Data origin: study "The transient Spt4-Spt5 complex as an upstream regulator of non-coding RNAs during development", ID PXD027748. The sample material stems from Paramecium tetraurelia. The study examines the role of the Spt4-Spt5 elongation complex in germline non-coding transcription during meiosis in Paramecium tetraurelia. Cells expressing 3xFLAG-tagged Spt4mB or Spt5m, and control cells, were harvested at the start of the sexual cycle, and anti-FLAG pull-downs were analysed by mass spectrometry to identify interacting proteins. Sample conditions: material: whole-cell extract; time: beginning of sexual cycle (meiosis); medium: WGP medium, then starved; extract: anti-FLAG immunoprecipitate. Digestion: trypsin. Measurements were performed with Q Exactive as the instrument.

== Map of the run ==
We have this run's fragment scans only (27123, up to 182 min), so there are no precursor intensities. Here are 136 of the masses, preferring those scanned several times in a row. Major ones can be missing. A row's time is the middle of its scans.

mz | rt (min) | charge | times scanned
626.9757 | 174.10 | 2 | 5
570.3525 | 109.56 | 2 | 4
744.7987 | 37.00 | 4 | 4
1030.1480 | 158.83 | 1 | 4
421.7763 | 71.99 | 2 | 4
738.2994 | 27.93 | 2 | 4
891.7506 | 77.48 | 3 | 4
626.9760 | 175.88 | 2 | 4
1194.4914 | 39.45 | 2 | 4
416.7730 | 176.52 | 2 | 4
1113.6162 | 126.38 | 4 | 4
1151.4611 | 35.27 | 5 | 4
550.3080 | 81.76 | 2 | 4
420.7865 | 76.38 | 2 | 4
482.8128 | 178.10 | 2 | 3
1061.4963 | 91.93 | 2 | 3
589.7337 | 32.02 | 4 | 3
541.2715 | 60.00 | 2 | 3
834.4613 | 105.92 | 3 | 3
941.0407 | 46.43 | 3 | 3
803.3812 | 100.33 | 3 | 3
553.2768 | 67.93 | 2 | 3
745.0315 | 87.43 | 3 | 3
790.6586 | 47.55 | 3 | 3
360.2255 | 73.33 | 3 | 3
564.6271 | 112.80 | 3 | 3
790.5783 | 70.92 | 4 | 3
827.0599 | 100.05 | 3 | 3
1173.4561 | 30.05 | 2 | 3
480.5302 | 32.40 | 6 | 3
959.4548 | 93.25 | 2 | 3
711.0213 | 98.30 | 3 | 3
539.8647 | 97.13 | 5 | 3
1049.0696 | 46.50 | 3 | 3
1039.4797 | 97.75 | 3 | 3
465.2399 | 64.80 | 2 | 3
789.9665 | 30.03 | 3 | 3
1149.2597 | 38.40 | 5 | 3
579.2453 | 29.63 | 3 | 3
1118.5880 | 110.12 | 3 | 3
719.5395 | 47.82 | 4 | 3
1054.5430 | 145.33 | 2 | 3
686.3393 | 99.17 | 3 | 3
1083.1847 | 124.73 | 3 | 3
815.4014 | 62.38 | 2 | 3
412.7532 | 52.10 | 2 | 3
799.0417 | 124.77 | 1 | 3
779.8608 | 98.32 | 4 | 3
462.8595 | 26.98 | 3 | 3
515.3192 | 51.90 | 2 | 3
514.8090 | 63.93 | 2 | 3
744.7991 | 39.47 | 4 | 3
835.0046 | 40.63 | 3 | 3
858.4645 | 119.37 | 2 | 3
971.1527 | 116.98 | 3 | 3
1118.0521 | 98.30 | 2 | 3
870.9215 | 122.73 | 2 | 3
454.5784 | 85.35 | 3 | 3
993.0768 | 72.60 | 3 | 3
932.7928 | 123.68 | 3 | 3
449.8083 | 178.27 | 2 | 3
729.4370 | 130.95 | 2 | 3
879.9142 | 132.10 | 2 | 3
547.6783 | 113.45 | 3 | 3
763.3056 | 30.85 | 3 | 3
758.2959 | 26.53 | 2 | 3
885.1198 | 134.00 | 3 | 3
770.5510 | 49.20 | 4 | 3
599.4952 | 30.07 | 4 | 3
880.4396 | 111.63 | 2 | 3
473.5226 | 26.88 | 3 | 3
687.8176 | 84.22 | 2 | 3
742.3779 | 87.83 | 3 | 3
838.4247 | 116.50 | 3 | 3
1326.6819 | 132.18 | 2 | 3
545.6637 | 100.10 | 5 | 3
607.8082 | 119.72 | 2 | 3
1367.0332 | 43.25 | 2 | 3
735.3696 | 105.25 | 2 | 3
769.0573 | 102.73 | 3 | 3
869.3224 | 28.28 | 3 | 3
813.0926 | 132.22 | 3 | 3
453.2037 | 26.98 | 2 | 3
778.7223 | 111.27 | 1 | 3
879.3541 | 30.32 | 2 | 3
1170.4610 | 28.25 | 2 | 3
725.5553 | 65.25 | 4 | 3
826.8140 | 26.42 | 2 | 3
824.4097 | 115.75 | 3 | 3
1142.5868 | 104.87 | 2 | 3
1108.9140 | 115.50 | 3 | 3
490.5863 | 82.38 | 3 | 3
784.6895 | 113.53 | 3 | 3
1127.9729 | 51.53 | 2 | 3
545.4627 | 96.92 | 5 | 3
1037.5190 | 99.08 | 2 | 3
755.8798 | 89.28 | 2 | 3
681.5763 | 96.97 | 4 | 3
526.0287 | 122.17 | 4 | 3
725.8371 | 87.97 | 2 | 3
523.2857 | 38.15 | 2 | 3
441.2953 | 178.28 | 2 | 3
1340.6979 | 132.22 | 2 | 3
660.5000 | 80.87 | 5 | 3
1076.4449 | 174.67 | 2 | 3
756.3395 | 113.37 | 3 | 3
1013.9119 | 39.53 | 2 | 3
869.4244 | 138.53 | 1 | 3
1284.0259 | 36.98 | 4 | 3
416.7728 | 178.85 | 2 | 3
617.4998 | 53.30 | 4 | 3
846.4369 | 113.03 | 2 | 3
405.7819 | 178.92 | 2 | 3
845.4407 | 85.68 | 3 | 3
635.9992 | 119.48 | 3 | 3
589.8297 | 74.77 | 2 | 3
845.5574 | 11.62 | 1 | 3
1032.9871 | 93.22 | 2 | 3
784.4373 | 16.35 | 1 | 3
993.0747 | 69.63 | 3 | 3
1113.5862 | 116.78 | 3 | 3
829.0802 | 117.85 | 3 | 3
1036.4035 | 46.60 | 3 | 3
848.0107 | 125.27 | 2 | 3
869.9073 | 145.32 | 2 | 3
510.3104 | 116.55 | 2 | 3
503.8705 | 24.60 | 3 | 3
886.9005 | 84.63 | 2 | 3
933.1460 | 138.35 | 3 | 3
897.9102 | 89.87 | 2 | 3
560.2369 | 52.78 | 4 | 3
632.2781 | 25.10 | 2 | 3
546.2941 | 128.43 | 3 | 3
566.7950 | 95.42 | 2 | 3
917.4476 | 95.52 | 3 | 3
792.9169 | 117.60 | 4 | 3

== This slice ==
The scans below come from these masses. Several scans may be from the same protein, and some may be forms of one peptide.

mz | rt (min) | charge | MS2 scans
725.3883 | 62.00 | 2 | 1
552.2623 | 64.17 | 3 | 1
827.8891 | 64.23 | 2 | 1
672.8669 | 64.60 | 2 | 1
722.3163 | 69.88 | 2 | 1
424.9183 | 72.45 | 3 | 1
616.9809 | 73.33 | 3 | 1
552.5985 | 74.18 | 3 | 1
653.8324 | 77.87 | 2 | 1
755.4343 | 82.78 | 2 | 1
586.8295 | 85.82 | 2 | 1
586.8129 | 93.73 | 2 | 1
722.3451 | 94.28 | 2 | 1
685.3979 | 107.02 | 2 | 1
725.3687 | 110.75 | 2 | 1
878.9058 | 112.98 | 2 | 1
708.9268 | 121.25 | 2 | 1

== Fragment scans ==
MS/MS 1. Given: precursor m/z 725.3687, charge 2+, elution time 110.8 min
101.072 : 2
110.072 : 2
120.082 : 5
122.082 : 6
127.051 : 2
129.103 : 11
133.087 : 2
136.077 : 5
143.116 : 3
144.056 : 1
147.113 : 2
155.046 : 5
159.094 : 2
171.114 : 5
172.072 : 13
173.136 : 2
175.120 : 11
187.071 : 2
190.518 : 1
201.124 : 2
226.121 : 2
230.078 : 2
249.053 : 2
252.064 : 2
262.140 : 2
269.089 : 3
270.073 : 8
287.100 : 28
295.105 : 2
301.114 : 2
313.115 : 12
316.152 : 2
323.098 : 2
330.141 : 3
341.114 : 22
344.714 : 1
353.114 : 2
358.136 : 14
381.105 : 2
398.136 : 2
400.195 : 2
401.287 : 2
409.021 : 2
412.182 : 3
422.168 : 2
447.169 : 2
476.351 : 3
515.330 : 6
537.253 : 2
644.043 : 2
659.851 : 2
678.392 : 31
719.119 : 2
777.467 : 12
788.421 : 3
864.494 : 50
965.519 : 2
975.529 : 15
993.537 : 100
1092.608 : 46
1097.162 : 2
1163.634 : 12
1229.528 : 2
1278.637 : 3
Call: GNDAVESVYNLLR (confidence 99%)
From: Uncharacterized protein (GSPATT00014893001, A0DAB9)
Interpreted peaks:
mz,ion
993.537,y8
864.494,y7
1092.608,y9
678.392,y5
287.100,b3
341.114,b4-NH3
975.529,y8-H2O
358.136,b4
172.072,b2
777.467,y6
1163.634,y10
175.120,y1
270.073,b3-NH3
515.330,y4
136.077,imm(Y)
155.046,b2-NH3
171.114,int AV
330.141,a4
269.089,b3-H2O
301.114,int NDA
401.287,y3
187.071,int DA
316.152,int VES
230.078,int ND

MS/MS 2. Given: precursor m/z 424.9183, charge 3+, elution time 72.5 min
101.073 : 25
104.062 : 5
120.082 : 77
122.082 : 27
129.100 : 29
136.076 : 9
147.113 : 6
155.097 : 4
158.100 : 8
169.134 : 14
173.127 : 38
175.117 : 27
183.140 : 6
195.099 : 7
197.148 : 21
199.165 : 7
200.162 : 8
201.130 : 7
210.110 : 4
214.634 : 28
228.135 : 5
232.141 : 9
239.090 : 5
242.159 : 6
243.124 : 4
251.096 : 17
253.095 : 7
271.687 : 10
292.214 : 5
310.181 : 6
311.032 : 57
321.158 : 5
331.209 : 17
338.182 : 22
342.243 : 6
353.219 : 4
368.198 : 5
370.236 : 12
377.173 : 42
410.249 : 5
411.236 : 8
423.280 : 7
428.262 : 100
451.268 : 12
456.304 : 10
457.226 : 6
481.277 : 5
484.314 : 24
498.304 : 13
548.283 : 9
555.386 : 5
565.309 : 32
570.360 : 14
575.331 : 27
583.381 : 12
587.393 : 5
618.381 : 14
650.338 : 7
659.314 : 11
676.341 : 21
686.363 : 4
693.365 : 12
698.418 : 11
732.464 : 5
Call: SLKAGLQFPVGR (confidence 99%)
From: Histone H2A (GSPATT00009702001, A0CRH0)
Interpreted peaks:
mz,ion
428.262,y4
120.082,imm(F)
173.127,a2
214.634,y4^2
575.331,y5
175.117,y1
331.209,y3
570.360,b6
698.418,b7
232.141,y2
411.236,y4-NH3
410.249,y4-H2O
686.363,y6-NH3

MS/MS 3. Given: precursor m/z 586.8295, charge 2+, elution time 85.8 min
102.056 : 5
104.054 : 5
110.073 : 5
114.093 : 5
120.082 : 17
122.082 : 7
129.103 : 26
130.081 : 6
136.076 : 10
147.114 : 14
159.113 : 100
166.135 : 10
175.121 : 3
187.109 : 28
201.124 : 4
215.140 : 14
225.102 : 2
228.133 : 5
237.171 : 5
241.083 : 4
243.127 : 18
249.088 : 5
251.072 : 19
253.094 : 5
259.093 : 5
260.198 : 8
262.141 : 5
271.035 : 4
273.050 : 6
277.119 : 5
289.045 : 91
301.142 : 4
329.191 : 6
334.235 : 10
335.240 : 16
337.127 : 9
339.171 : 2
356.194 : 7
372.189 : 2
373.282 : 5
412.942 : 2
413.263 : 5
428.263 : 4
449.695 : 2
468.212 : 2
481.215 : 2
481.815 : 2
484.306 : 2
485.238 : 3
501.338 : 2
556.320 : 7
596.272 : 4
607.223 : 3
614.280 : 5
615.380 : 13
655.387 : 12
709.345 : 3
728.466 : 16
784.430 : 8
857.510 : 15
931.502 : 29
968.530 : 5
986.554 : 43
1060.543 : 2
Call: SVEELNQLLK (confidence 99%)
From: UBC core domain-containing protein (GSPATT00031793001, A0BSP4)
Interpreted peaks:
mz,ion
159.113,a2
986.554,y8
187.109,b2
129.103,y1-H2O
728.466,y6
857.510,y7
147.114,y1
615.380,y5
260.198,y2
356.194,int LNQ
968.530,y8-H2O
373.282,y3
102.056,imm(E)
485.238,int ELNQ
501.338,y4
484.306,y4-NH3

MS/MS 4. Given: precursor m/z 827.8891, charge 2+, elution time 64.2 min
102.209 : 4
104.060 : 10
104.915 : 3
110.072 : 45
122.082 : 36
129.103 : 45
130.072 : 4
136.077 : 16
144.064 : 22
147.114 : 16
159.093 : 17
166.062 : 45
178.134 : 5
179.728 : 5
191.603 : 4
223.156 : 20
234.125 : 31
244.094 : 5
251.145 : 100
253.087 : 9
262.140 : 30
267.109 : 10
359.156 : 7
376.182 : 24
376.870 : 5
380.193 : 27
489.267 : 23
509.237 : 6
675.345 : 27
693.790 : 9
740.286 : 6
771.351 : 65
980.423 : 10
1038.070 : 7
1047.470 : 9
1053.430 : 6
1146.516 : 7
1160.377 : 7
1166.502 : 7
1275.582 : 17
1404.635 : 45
Call: IHEEVNEEWLNDK (confidence 99%)
From: Uncharacterized protein (GSPATT00025182001, A0EAY1)
Interpreted peaks:
mz,ion
771.351,y12^2
129.103,y1-H2O
110.072,imm(H)
1404.635,y11
262.140,y2
380.193,b3
675.345,y5
376.182,y3
489.267,y4
223.156,a2
1275.582,y10
159.093,imm(W)
147.114,y1
267.109,int HE
980.423,b8
1047.470,y8
1166.502,b9
359.156,y3-NH3
509.237,b4
244.094,int NE

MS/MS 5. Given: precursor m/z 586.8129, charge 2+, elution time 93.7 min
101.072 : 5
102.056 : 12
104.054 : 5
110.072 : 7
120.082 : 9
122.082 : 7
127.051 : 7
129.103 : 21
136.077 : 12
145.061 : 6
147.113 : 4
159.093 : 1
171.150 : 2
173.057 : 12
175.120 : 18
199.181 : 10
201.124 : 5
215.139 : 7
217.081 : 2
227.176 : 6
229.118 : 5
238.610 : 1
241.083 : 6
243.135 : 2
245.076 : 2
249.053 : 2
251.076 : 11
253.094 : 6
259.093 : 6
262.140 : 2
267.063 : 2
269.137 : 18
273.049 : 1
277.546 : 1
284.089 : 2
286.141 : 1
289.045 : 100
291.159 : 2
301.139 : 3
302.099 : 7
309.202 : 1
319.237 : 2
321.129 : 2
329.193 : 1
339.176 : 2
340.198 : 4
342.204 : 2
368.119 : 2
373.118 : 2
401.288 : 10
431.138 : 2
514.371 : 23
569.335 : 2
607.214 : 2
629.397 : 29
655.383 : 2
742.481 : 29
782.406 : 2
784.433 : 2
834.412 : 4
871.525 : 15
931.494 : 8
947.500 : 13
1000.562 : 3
Call: GDEELDILIR (confidence 99%)
From: Histone H2A (GSPATT00009702001, A0CRH0)
Interpreted peaks:
mz,ion
742.481,y6
629.397,y5
514.371,y4
175.120,y1
871.525,y7
173.057,b2
102.056,imm(E)
401.288,y3
302.099,b3
145.061,a2
1000.562,y8
342.204,int LDI
431.138,b4
284.089,b3-H2O

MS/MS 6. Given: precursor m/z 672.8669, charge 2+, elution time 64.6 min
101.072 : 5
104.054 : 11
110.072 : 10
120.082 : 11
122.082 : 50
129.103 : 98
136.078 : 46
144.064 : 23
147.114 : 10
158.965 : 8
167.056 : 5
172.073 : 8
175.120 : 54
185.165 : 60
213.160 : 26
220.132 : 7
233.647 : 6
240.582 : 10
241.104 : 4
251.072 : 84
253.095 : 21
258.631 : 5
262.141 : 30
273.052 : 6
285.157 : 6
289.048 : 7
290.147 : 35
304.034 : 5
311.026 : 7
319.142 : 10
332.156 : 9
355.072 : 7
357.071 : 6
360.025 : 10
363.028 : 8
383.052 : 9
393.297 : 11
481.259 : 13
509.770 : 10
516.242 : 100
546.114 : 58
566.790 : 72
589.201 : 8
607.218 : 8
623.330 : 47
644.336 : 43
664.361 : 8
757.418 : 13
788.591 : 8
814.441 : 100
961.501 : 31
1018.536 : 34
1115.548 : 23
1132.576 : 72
Call: VLNGFGLKPEDR (confidence 99%)
From: UBC core domain-containing protein (GSPATT00031793001, A0BSP4)
Interpreted peaks:
mz,ion
516.242,y4
814.441,y7
566.790,y10^2
1132.576,y10
185.165,a2
175.120,y1
623.330,y11^2
644.336,y5
290.147,y2
1018.536,y9
961.501,y8
213.160,b2
1115.548,y10-NH3
481.259,y8^2
757.418,y6
120.082,imm(F)
509.770,y9^2
319.142,int NGF
664.361,precursor-NH3^2
172.073,int NG
285.157,int LNG

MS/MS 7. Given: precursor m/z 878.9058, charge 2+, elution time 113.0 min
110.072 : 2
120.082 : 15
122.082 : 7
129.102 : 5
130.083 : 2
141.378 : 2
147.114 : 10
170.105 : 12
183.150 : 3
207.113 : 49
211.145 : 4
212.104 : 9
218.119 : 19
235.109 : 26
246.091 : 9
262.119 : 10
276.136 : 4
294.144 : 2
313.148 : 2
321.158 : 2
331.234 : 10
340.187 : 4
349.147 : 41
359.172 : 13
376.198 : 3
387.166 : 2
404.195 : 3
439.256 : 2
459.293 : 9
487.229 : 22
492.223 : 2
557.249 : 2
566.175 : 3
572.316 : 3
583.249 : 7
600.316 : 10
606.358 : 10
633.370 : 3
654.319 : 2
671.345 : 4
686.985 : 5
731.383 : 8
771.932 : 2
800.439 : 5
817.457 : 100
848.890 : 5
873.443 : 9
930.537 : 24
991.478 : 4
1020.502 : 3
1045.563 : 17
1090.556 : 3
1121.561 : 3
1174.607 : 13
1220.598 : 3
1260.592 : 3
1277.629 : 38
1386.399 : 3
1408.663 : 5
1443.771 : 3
Call: SFNMCEDLPNFQLAK (confidence 99%)
From: Calcium/calmodulin-binding membrane protein PCM4-related (PTMB.343, Q6BFM9)
Interpreted peaks:
mz,ion
817.457,y7
207.113,a2
349.147,b3
1277.629,y11
235.109,b2
930.537,y8
487.229,int PNFQ
1045.563,y9
120.082,imm(F)
359.172,int PNF
1174.607,y10
262.119,int FN
600.316,int PNFQL
606.358,y5
147.114,y1
331.234,y3
459.293,y4
246.091,int NM
212.104,int PN
800.439,y7-NH3
1408.663,y12
129.102,y1-H2O
276.136,int FQ
211.145,int LP
566.175,b5-NH3
1260.592,y11-NH3
183.150,int LP-CO
321.158,a3

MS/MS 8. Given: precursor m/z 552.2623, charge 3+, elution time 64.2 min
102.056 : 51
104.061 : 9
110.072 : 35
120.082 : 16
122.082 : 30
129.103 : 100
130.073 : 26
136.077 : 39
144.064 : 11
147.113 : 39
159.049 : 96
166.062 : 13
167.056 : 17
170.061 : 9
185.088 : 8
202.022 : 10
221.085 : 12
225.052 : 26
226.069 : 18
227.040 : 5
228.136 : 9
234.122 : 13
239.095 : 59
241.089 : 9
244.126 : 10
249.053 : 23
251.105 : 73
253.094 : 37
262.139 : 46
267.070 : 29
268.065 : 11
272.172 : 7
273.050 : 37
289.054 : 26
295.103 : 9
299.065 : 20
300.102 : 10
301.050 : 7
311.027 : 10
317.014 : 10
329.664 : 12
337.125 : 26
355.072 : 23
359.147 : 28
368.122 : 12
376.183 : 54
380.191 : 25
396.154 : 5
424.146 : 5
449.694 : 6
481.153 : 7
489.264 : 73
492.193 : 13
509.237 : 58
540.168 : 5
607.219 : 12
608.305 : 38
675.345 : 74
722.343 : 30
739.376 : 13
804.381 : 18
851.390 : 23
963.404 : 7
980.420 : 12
Same neutral mass as scan 4, at another charge and at about the same time. Recurring here: that scan's b3, b4, b8, y1, y2, y3, y4 and y5.
Call: IHEEVNEEWLNDK (confidence 99%)
From: Uncharacterized protein (GSPATT00025182001, A0EAY1)
Interpreted peaks:
mz,ion
129.103,y1-H2O
675.345,y5
489.264,y4
509.237,b4
376.183,y3
102.056,imm(E)
262.139,y2
147.113,y1
608.305,b5
110.072,imm(H)
722.343,b6
380.191,b3
851.390,b7
804.381,y6
980.420,b8
329.664,y5-NH3^2
244.126,y2-H2O
963.404,b8-NH3
396.154,int HEE

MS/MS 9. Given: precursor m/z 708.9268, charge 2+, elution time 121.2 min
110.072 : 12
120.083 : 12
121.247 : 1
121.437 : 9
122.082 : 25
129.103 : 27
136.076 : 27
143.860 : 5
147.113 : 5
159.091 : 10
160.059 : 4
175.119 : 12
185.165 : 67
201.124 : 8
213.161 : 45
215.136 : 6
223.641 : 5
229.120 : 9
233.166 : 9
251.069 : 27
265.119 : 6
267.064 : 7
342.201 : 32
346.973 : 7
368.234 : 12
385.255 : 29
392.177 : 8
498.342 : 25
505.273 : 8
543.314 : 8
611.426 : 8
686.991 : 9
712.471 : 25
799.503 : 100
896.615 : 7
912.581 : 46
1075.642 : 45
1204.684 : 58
Call: LVEYLSTILPIR (confidence 99%)
From: 60S ribosomal export protein NMD3 (GSPATT00024934001, A0EA85)
Interpreted peaks:
mz,ion
799.503,y7
185.165,a2
1204.684,y10
912.581,y8
213.161,b2
1075.642,y9
342.201,b3
385.255,y3
136.076,imm(Y)
498.342,y4
712.471,y6
368.234,y3-NH3
175.119,y1
229.120,int VE
201.124,int LS
611.426,y5
505.273,b4

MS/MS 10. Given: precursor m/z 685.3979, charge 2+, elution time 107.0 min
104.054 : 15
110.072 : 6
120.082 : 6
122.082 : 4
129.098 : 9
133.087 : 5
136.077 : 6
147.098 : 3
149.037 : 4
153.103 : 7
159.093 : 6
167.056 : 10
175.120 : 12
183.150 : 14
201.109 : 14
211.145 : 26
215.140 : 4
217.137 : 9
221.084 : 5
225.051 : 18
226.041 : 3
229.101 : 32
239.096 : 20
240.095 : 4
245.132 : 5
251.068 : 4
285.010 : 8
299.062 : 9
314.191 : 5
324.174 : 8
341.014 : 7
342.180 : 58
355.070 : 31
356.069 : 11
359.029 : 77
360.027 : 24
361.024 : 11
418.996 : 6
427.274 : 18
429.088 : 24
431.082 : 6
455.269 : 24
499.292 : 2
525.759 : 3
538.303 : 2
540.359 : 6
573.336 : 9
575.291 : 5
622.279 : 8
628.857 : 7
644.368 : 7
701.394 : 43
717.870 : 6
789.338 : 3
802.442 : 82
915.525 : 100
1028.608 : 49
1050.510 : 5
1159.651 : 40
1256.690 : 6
Call: LPMILTGAGVLER (confidence 99%)
From: Uncharacterized protein (GSPATT00025182001, A0EAY1)
Interpreted peaks:
mz,ion
915.525,y9
802.442,y8
342.180,b3
1028.608,y10
701.394,y7
1159.651,y11
229.101,int PM
211.145,b2
455.269,b4
427.274,a4
104.054,imm(M)
183.150,a2
175.120,y1
573.336,y5
217.137,int MI-CO
324.174,b3-H2O
644.368,y6
628.857,y12^2
1256.690,y12
245.132,int MI
314.191,a3
215.140,int LT
499.292,y4-NH3

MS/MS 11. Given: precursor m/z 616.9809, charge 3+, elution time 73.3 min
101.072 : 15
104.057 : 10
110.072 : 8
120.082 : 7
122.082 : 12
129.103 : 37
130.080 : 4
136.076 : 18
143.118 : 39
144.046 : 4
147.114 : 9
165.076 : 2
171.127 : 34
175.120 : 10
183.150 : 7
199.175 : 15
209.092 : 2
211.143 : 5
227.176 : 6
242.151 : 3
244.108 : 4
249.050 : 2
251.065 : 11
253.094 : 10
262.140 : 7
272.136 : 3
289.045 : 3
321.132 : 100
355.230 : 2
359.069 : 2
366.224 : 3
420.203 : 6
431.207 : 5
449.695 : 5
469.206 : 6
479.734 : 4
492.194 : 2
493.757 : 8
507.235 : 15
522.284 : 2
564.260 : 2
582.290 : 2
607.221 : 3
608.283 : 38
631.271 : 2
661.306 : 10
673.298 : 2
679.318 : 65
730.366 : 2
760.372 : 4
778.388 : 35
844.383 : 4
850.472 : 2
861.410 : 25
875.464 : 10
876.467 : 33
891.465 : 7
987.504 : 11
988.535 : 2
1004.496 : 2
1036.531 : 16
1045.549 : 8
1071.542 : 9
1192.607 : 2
Call: AVEDKNFGPLVATSMNR (confidence 98%)
From: Uncharacterized protein (GSPATT00025182001, A0EAY1)
Interpreted peaks:
mz,ion
679.318,y6
143.118,a2
608.283,y5
778.388,y7
861.410,b8
507.235,y4
661.306,y6-H2O
175.120,y1
1071.542,b10
1045.549,y10
183.150,int PL-CO
891.465,y8
120.082,imm(F)
420.203,y3
431.207,b8^2
211.143,int PL
760.372,y7-H2O
479.734,b9^2
844.383,b8-NH3
272.136,y2-NH3
1192.607,y11
988.535,y9

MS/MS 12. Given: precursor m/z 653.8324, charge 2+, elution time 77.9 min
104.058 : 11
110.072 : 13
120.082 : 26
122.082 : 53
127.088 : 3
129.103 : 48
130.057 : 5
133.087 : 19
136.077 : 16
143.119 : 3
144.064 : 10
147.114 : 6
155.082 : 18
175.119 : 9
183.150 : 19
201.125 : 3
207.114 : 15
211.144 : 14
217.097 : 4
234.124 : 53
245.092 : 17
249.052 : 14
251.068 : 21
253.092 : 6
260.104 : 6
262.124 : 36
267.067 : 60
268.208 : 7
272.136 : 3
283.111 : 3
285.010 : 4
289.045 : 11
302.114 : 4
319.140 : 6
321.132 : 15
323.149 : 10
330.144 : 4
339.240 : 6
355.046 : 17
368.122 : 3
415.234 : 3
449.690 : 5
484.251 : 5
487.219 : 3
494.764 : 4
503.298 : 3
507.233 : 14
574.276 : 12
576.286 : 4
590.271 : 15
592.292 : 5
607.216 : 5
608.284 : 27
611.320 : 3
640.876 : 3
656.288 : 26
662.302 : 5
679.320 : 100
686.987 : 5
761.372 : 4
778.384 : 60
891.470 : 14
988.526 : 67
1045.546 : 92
Against scan 11, the neutral mass is about 542.27 Da lighter. Recurring here: that scan's y1, y4, y5, y6, y7, y8, y9 and y10. Moved by the same mass: scan 11's b8 to 319.140 (b3 here).
Call: NFGPLVATSMNR (confidence 99%)
From: Uncharacterized protein (GSPATT00025182001, A0EAY1)
Interpreted peaks:
mz,ion
679.320,y6
1045.546,y10
988.526,y9
778.384,y7
234.124,a2
608.284,y5
120.082,imm(F)
183.150,int PL-CO
155.082,int GP
245.092,b2-NH3
590.271,y5-H2O
211.144,int PL
891.470,y8
507.233,y4
175.119,y1
319.140,b3
662.302,y6-NH3
494.764,y9^2
302.114,b3-NH3
415.234,int FGPL
127.088,int GP-CO
272.136,y2-NH3
611.320,b6-NH3

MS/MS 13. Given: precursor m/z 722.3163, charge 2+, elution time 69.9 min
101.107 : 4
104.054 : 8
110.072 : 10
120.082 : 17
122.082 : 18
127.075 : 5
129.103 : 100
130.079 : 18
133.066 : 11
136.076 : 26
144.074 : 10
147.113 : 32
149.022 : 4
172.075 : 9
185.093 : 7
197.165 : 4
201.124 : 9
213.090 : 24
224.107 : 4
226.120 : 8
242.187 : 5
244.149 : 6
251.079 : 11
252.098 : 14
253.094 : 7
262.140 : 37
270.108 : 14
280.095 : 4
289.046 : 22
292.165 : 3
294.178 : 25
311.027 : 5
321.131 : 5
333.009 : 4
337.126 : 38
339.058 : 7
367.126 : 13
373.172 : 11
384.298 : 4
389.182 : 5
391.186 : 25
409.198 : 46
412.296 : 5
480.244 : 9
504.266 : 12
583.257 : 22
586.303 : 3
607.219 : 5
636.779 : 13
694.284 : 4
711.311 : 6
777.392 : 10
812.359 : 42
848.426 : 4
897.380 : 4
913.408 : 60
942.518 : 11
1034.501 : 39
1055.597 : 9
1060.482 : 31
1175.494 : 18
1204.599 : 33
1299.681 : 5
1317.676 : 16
Call: NGPDFTTQCGEFK (confidence 99%)
From: Calcium/calmodulin-binding membrane protein PCM4-related (PTMB.343, Q6BFM9)
Interpreted peaks:
mz,ion
129.103,y1-H2O
913.408,y8
812.359,y7
147.113,y1
1060.482,y9
294.178,y2
583.257,y5
1175.494,y10
120.082,imm(F)
270.108,int GPD
252.098,b3-NH3
367.126,b4-NH3
636.779,y11^2
480.244,y4
172.075,b2
711.311,y6
694.284,y6-NH3
101.107,imm(K)

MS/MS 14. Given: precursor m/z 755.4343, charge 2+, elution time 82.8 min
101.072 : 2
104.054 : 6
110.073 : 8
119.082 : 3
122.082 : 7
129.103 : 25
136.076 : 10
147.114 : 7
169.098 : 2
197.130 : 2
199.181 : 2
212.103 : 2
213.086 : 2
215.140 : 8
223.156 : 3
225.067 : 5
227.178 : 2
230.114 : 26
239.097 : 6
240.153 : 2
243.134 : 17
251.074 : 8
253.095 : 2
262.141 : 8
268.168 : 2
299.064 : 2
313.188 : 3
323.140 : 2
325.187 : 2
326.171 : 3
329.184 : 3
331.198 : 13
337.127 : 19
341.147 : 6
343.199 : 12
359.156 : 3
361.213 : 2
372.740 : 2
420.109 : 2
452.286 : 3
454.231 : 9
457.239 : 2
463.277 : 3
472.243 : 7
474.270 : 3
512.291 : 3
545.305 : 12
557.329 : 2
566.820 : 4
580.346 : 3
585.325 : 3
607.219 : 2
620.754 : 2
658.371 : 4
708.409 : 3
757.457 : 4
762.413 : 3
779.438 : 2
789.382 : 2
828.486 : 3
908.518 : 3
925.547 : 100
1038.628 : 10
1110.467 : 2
Call: LETQLPAVLAQQAK (confidence 99%)
From: Uncharacterized protein (GSPATT00014893001, A0DAB9)
Interpreted peaks:
mz,ion
925.547,y9
230.114,int TQ
129.103,y1-H2O
243.134,b2
545.305,y5
343.199,int TQL
1038.628,y10
454.231,b4-H2O
215.140,a2
472.243,b4
147.114,y1
341.147,int ETQ-H2O
757.457,y7
463.277,y9^2
580.346,int PAVLAQ
359.156,int ETQ
585.325,b5
326.171,b3-H2O
452.286,int PAVLA
474.270,y4
313.188,int LAQ
329.184,y3-NH3
908.518,y9-NH3
101.072,imm(Q)
457.239,y4-NH3
557.329,a5
268.168,int PAV
325.187,int TQL-H2O
212.103,int TQ-H2O
169.098,int PA

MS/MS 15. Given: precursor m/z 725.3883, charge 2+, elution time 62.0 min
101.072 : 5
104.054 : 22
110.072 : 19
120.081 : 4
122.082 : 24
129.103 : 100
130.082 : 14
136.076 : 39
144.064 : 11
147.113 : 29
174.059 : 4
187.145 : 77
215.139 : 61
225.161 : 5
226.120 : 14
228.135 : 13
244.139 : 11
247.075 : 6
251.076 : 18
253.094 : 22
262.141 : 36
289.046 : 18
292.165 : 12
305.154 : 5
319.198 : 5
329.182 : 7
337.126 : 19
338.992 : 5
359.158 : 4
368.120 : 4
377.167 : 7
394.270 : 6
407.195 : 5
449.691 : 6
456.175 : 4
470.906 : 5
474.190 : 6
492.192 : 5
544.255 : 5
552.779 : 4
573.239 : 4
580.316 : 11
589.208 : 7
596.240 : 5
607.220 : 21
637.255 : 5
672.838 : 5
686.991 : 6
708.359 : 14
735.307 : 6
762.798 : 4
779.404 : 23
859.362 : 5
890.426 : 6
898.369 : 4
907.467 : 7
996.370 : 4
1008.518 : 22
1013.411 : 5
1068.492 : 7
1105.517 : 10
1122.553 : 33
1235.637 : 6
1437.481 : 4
Call: TLINTQAQNFATK (confidence 99%)
From: UBC core domain-containing protein (GSPATT00031793001, A0BSP4)
Interpreted peaks:
mz,ion
129.103,y1-H2O
187.145,a2
215.139,b2
1122.553,y10
147.113,y1
779.404,y7
1008.518,y9
708.359,y6
580.316,y5
1105.517,y10-NH3
329.182,int INT
907.467,y8
890.426,y8-NH3
1235.637,y11
319.198,y3
101.072,imm(Q)
552.779,y10-H2O^2
120.081,imm(F)

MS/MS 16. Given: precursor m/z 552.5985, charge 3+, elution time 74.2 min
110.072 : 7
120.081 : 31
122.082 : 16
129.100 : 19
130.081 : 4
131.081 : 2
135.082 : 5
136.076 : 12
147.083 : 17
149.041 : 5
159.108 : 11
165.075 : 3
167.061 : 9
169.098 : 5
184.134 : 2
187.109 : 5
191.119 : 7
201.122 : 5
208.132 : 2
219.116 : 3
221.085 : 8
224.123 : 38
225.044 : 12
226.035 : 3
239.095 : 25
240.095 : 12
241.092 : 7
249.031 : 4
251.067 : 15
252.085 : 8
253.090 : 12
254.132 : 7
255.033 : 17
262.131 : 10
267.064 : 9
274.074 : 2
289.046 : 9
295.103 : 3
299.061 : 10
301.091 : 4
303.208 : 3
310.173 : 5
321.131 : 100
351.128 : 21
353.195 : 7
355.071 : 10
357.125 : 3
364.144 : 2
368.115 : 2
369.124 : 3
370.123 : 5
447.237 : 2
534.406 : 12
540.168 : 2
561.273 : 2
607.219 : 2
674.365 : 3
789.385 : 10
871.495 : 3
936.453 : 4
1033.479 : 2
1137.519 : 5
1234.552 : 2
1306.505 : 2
Call: VSAFNSNFDINHYK (confidence 99%)
From: UBC core domain-containing protein (GSPATT00031793001, A0BSP4)
Interpreted peaks:
mz,ion
224.123,y3^2
120.081,imm(F)
136.076,imm(Y)
789.385,y6
110.072,imm(H)
169.098,b2-H2O
1137.519,y9
310.173,y2
187.109,b2
936.453,y7
674.365,y5
447.237,y3
1033.479,y8-NH3
1234.552,y10-NH3
561.273,y4

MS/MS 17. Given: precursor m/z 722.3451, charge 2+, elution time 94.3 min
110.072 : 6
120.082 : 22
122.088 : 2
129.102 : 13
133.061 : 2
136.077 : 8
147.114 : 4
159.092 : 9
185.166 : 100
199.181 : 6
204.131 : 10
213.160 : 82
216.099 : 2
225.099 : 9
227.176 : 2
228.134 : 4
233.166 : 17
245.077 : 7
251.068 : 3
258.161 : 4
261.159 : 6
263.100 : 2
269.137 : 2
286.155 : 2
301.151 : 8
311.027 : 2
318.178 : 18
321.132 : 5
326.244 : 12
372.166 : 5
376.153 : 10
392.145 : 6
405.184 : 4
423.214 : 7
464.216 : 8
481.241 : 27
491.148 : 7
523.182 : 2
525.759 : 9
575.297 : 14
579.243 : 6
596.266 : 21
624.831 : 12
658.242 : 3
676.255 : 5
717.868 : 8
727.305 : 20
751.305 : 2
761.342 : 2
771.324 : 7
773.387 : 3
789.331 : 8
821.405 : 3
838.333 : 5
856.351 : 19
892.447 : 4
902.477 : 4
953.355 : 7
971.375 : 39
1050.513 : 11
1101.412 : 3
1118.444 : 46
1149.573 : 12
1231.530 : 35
Call: VILFDEMDYNGK (confidence 99%)
From: Calcium/calmodulin-binding membrane protein PCM4-related (PTMB.343, Q6BFM9)
Interpreted peaks:
mz,ion
185.166,a2
213.160,b2
1118.444,y9
971.375,y8
1231.530,y10
481.241,y4
120.082,imm(F)
596.266,y5
727.305,y6
856.351,y7
318.178,y3
233.166,int LF-CO
129.102,y1-H2O
326.244,b3
204.131,y2
136.077,imm(Y)
464.216,y4-NH3
301.151,y3-NH3
491.148,int DEMD
245.077,int DE
953.355,y8-H2O
261.159,int LF
579.243,y5-NH3
392.145,int FDE
199.181,int IL-CO
838.333,y7-H2O
147.114,y1
1101.412,y9-NH3
227.176,int IL
523.182,int FDEM
263.100,int FD

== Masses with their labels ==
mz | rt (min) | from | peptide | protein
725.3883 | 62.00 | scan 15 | TLINTQAQNFATK | UBC core domain-containing protein (A0BSP4)
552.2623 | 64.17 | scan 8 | IHEEVNEEWLNDK | Uncharacterized protein (A0EAY1)
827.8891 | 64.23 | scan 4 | IHEEVNEEWLNDK | Uncharacterized protein (A0EAY1)
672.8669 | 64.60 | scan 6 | VLNGFGLKPEDR | UBC core domain-containing protein (A0BSP4)
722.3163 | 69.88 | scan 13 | NGPDFTTQCGEFK | PTMB.343
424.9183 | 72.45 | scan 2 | SLKAGLQFPVGR | Histone H2A (A0CRH0)
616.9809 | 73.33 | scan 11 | AVEDKNFGPLVATSMNR | Uncharacterized protein (A0EAY1)
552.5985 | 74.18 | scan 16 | VSAFNSNFDINHYK | UBC core domain-containing protein (A0BSP4)
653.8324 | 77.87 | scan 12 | NFGPLVATSMNR | Uncharacterized protein (A0EAY1)
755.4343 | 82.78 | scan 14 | LETQLPAVLAQQAK | Uncharacterized protein (A0DAB9)
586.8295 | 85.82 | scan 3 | SVEELNQLLK | UBC core domain-containing protein (A0BSP4)
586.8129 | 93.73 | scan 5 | GDEELDILIR | Histone H2A (A0CRH0)
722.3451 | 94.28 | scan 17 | VILFDEMDYNGK | PTMB.343
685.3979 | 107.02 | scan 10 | LPMILTGAGVLER | Uncharacterized protein (A0EAY1)
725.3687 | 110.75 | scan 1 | GNDAVESVYNLLR | Uncharacterized protein (A0DAB9)
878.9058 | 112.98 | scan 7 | SFNMCEDLPNFQLAK | PTMB.343
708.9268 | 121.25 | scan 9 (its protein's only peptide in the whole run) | LVEYLSTILPIR | 60S ribosomal export protein NMD3 (A0EA85) (rests on one peptide)

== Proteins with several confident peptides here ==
- Scans 1 and 14: 2 peptides of Uncharacterized protein (GSPATT00014893001, A0DAB9). These scans cover residues 31-43 and 266-279 of its 342 residues.
- Scans 2 and 5: 2 peptides of Histone H2A (GSPATT00009702001, A0CRH0). These scans cover residues 144-155 and 216-225 of its 254 residues.
- Scans 3, 6, 15 and 16: 4 peptides of UBC core domain-containing protein (GSPATT00031793001, A0BSP4). These scans cover residues 15-27, 536-545, 645-656 and 1057-1070 of its 1435 residues.
- Scans 4, 8, 10, 11 and 12: 4 peptides of Uncharacterized protein (GSPATT00025182001, A0EAY1). These scans cover residues 154-170, 272-284 and 465-477 of its 712 residues.
- Scans 7, 13 and 17: 3 peptides of Calcium/calmodulin-binding membrane protein PCM4-related (PTMB.343, Q6BFM9). These scans cover residues 419-431, 566-580 and 596-607 of its 639 residues.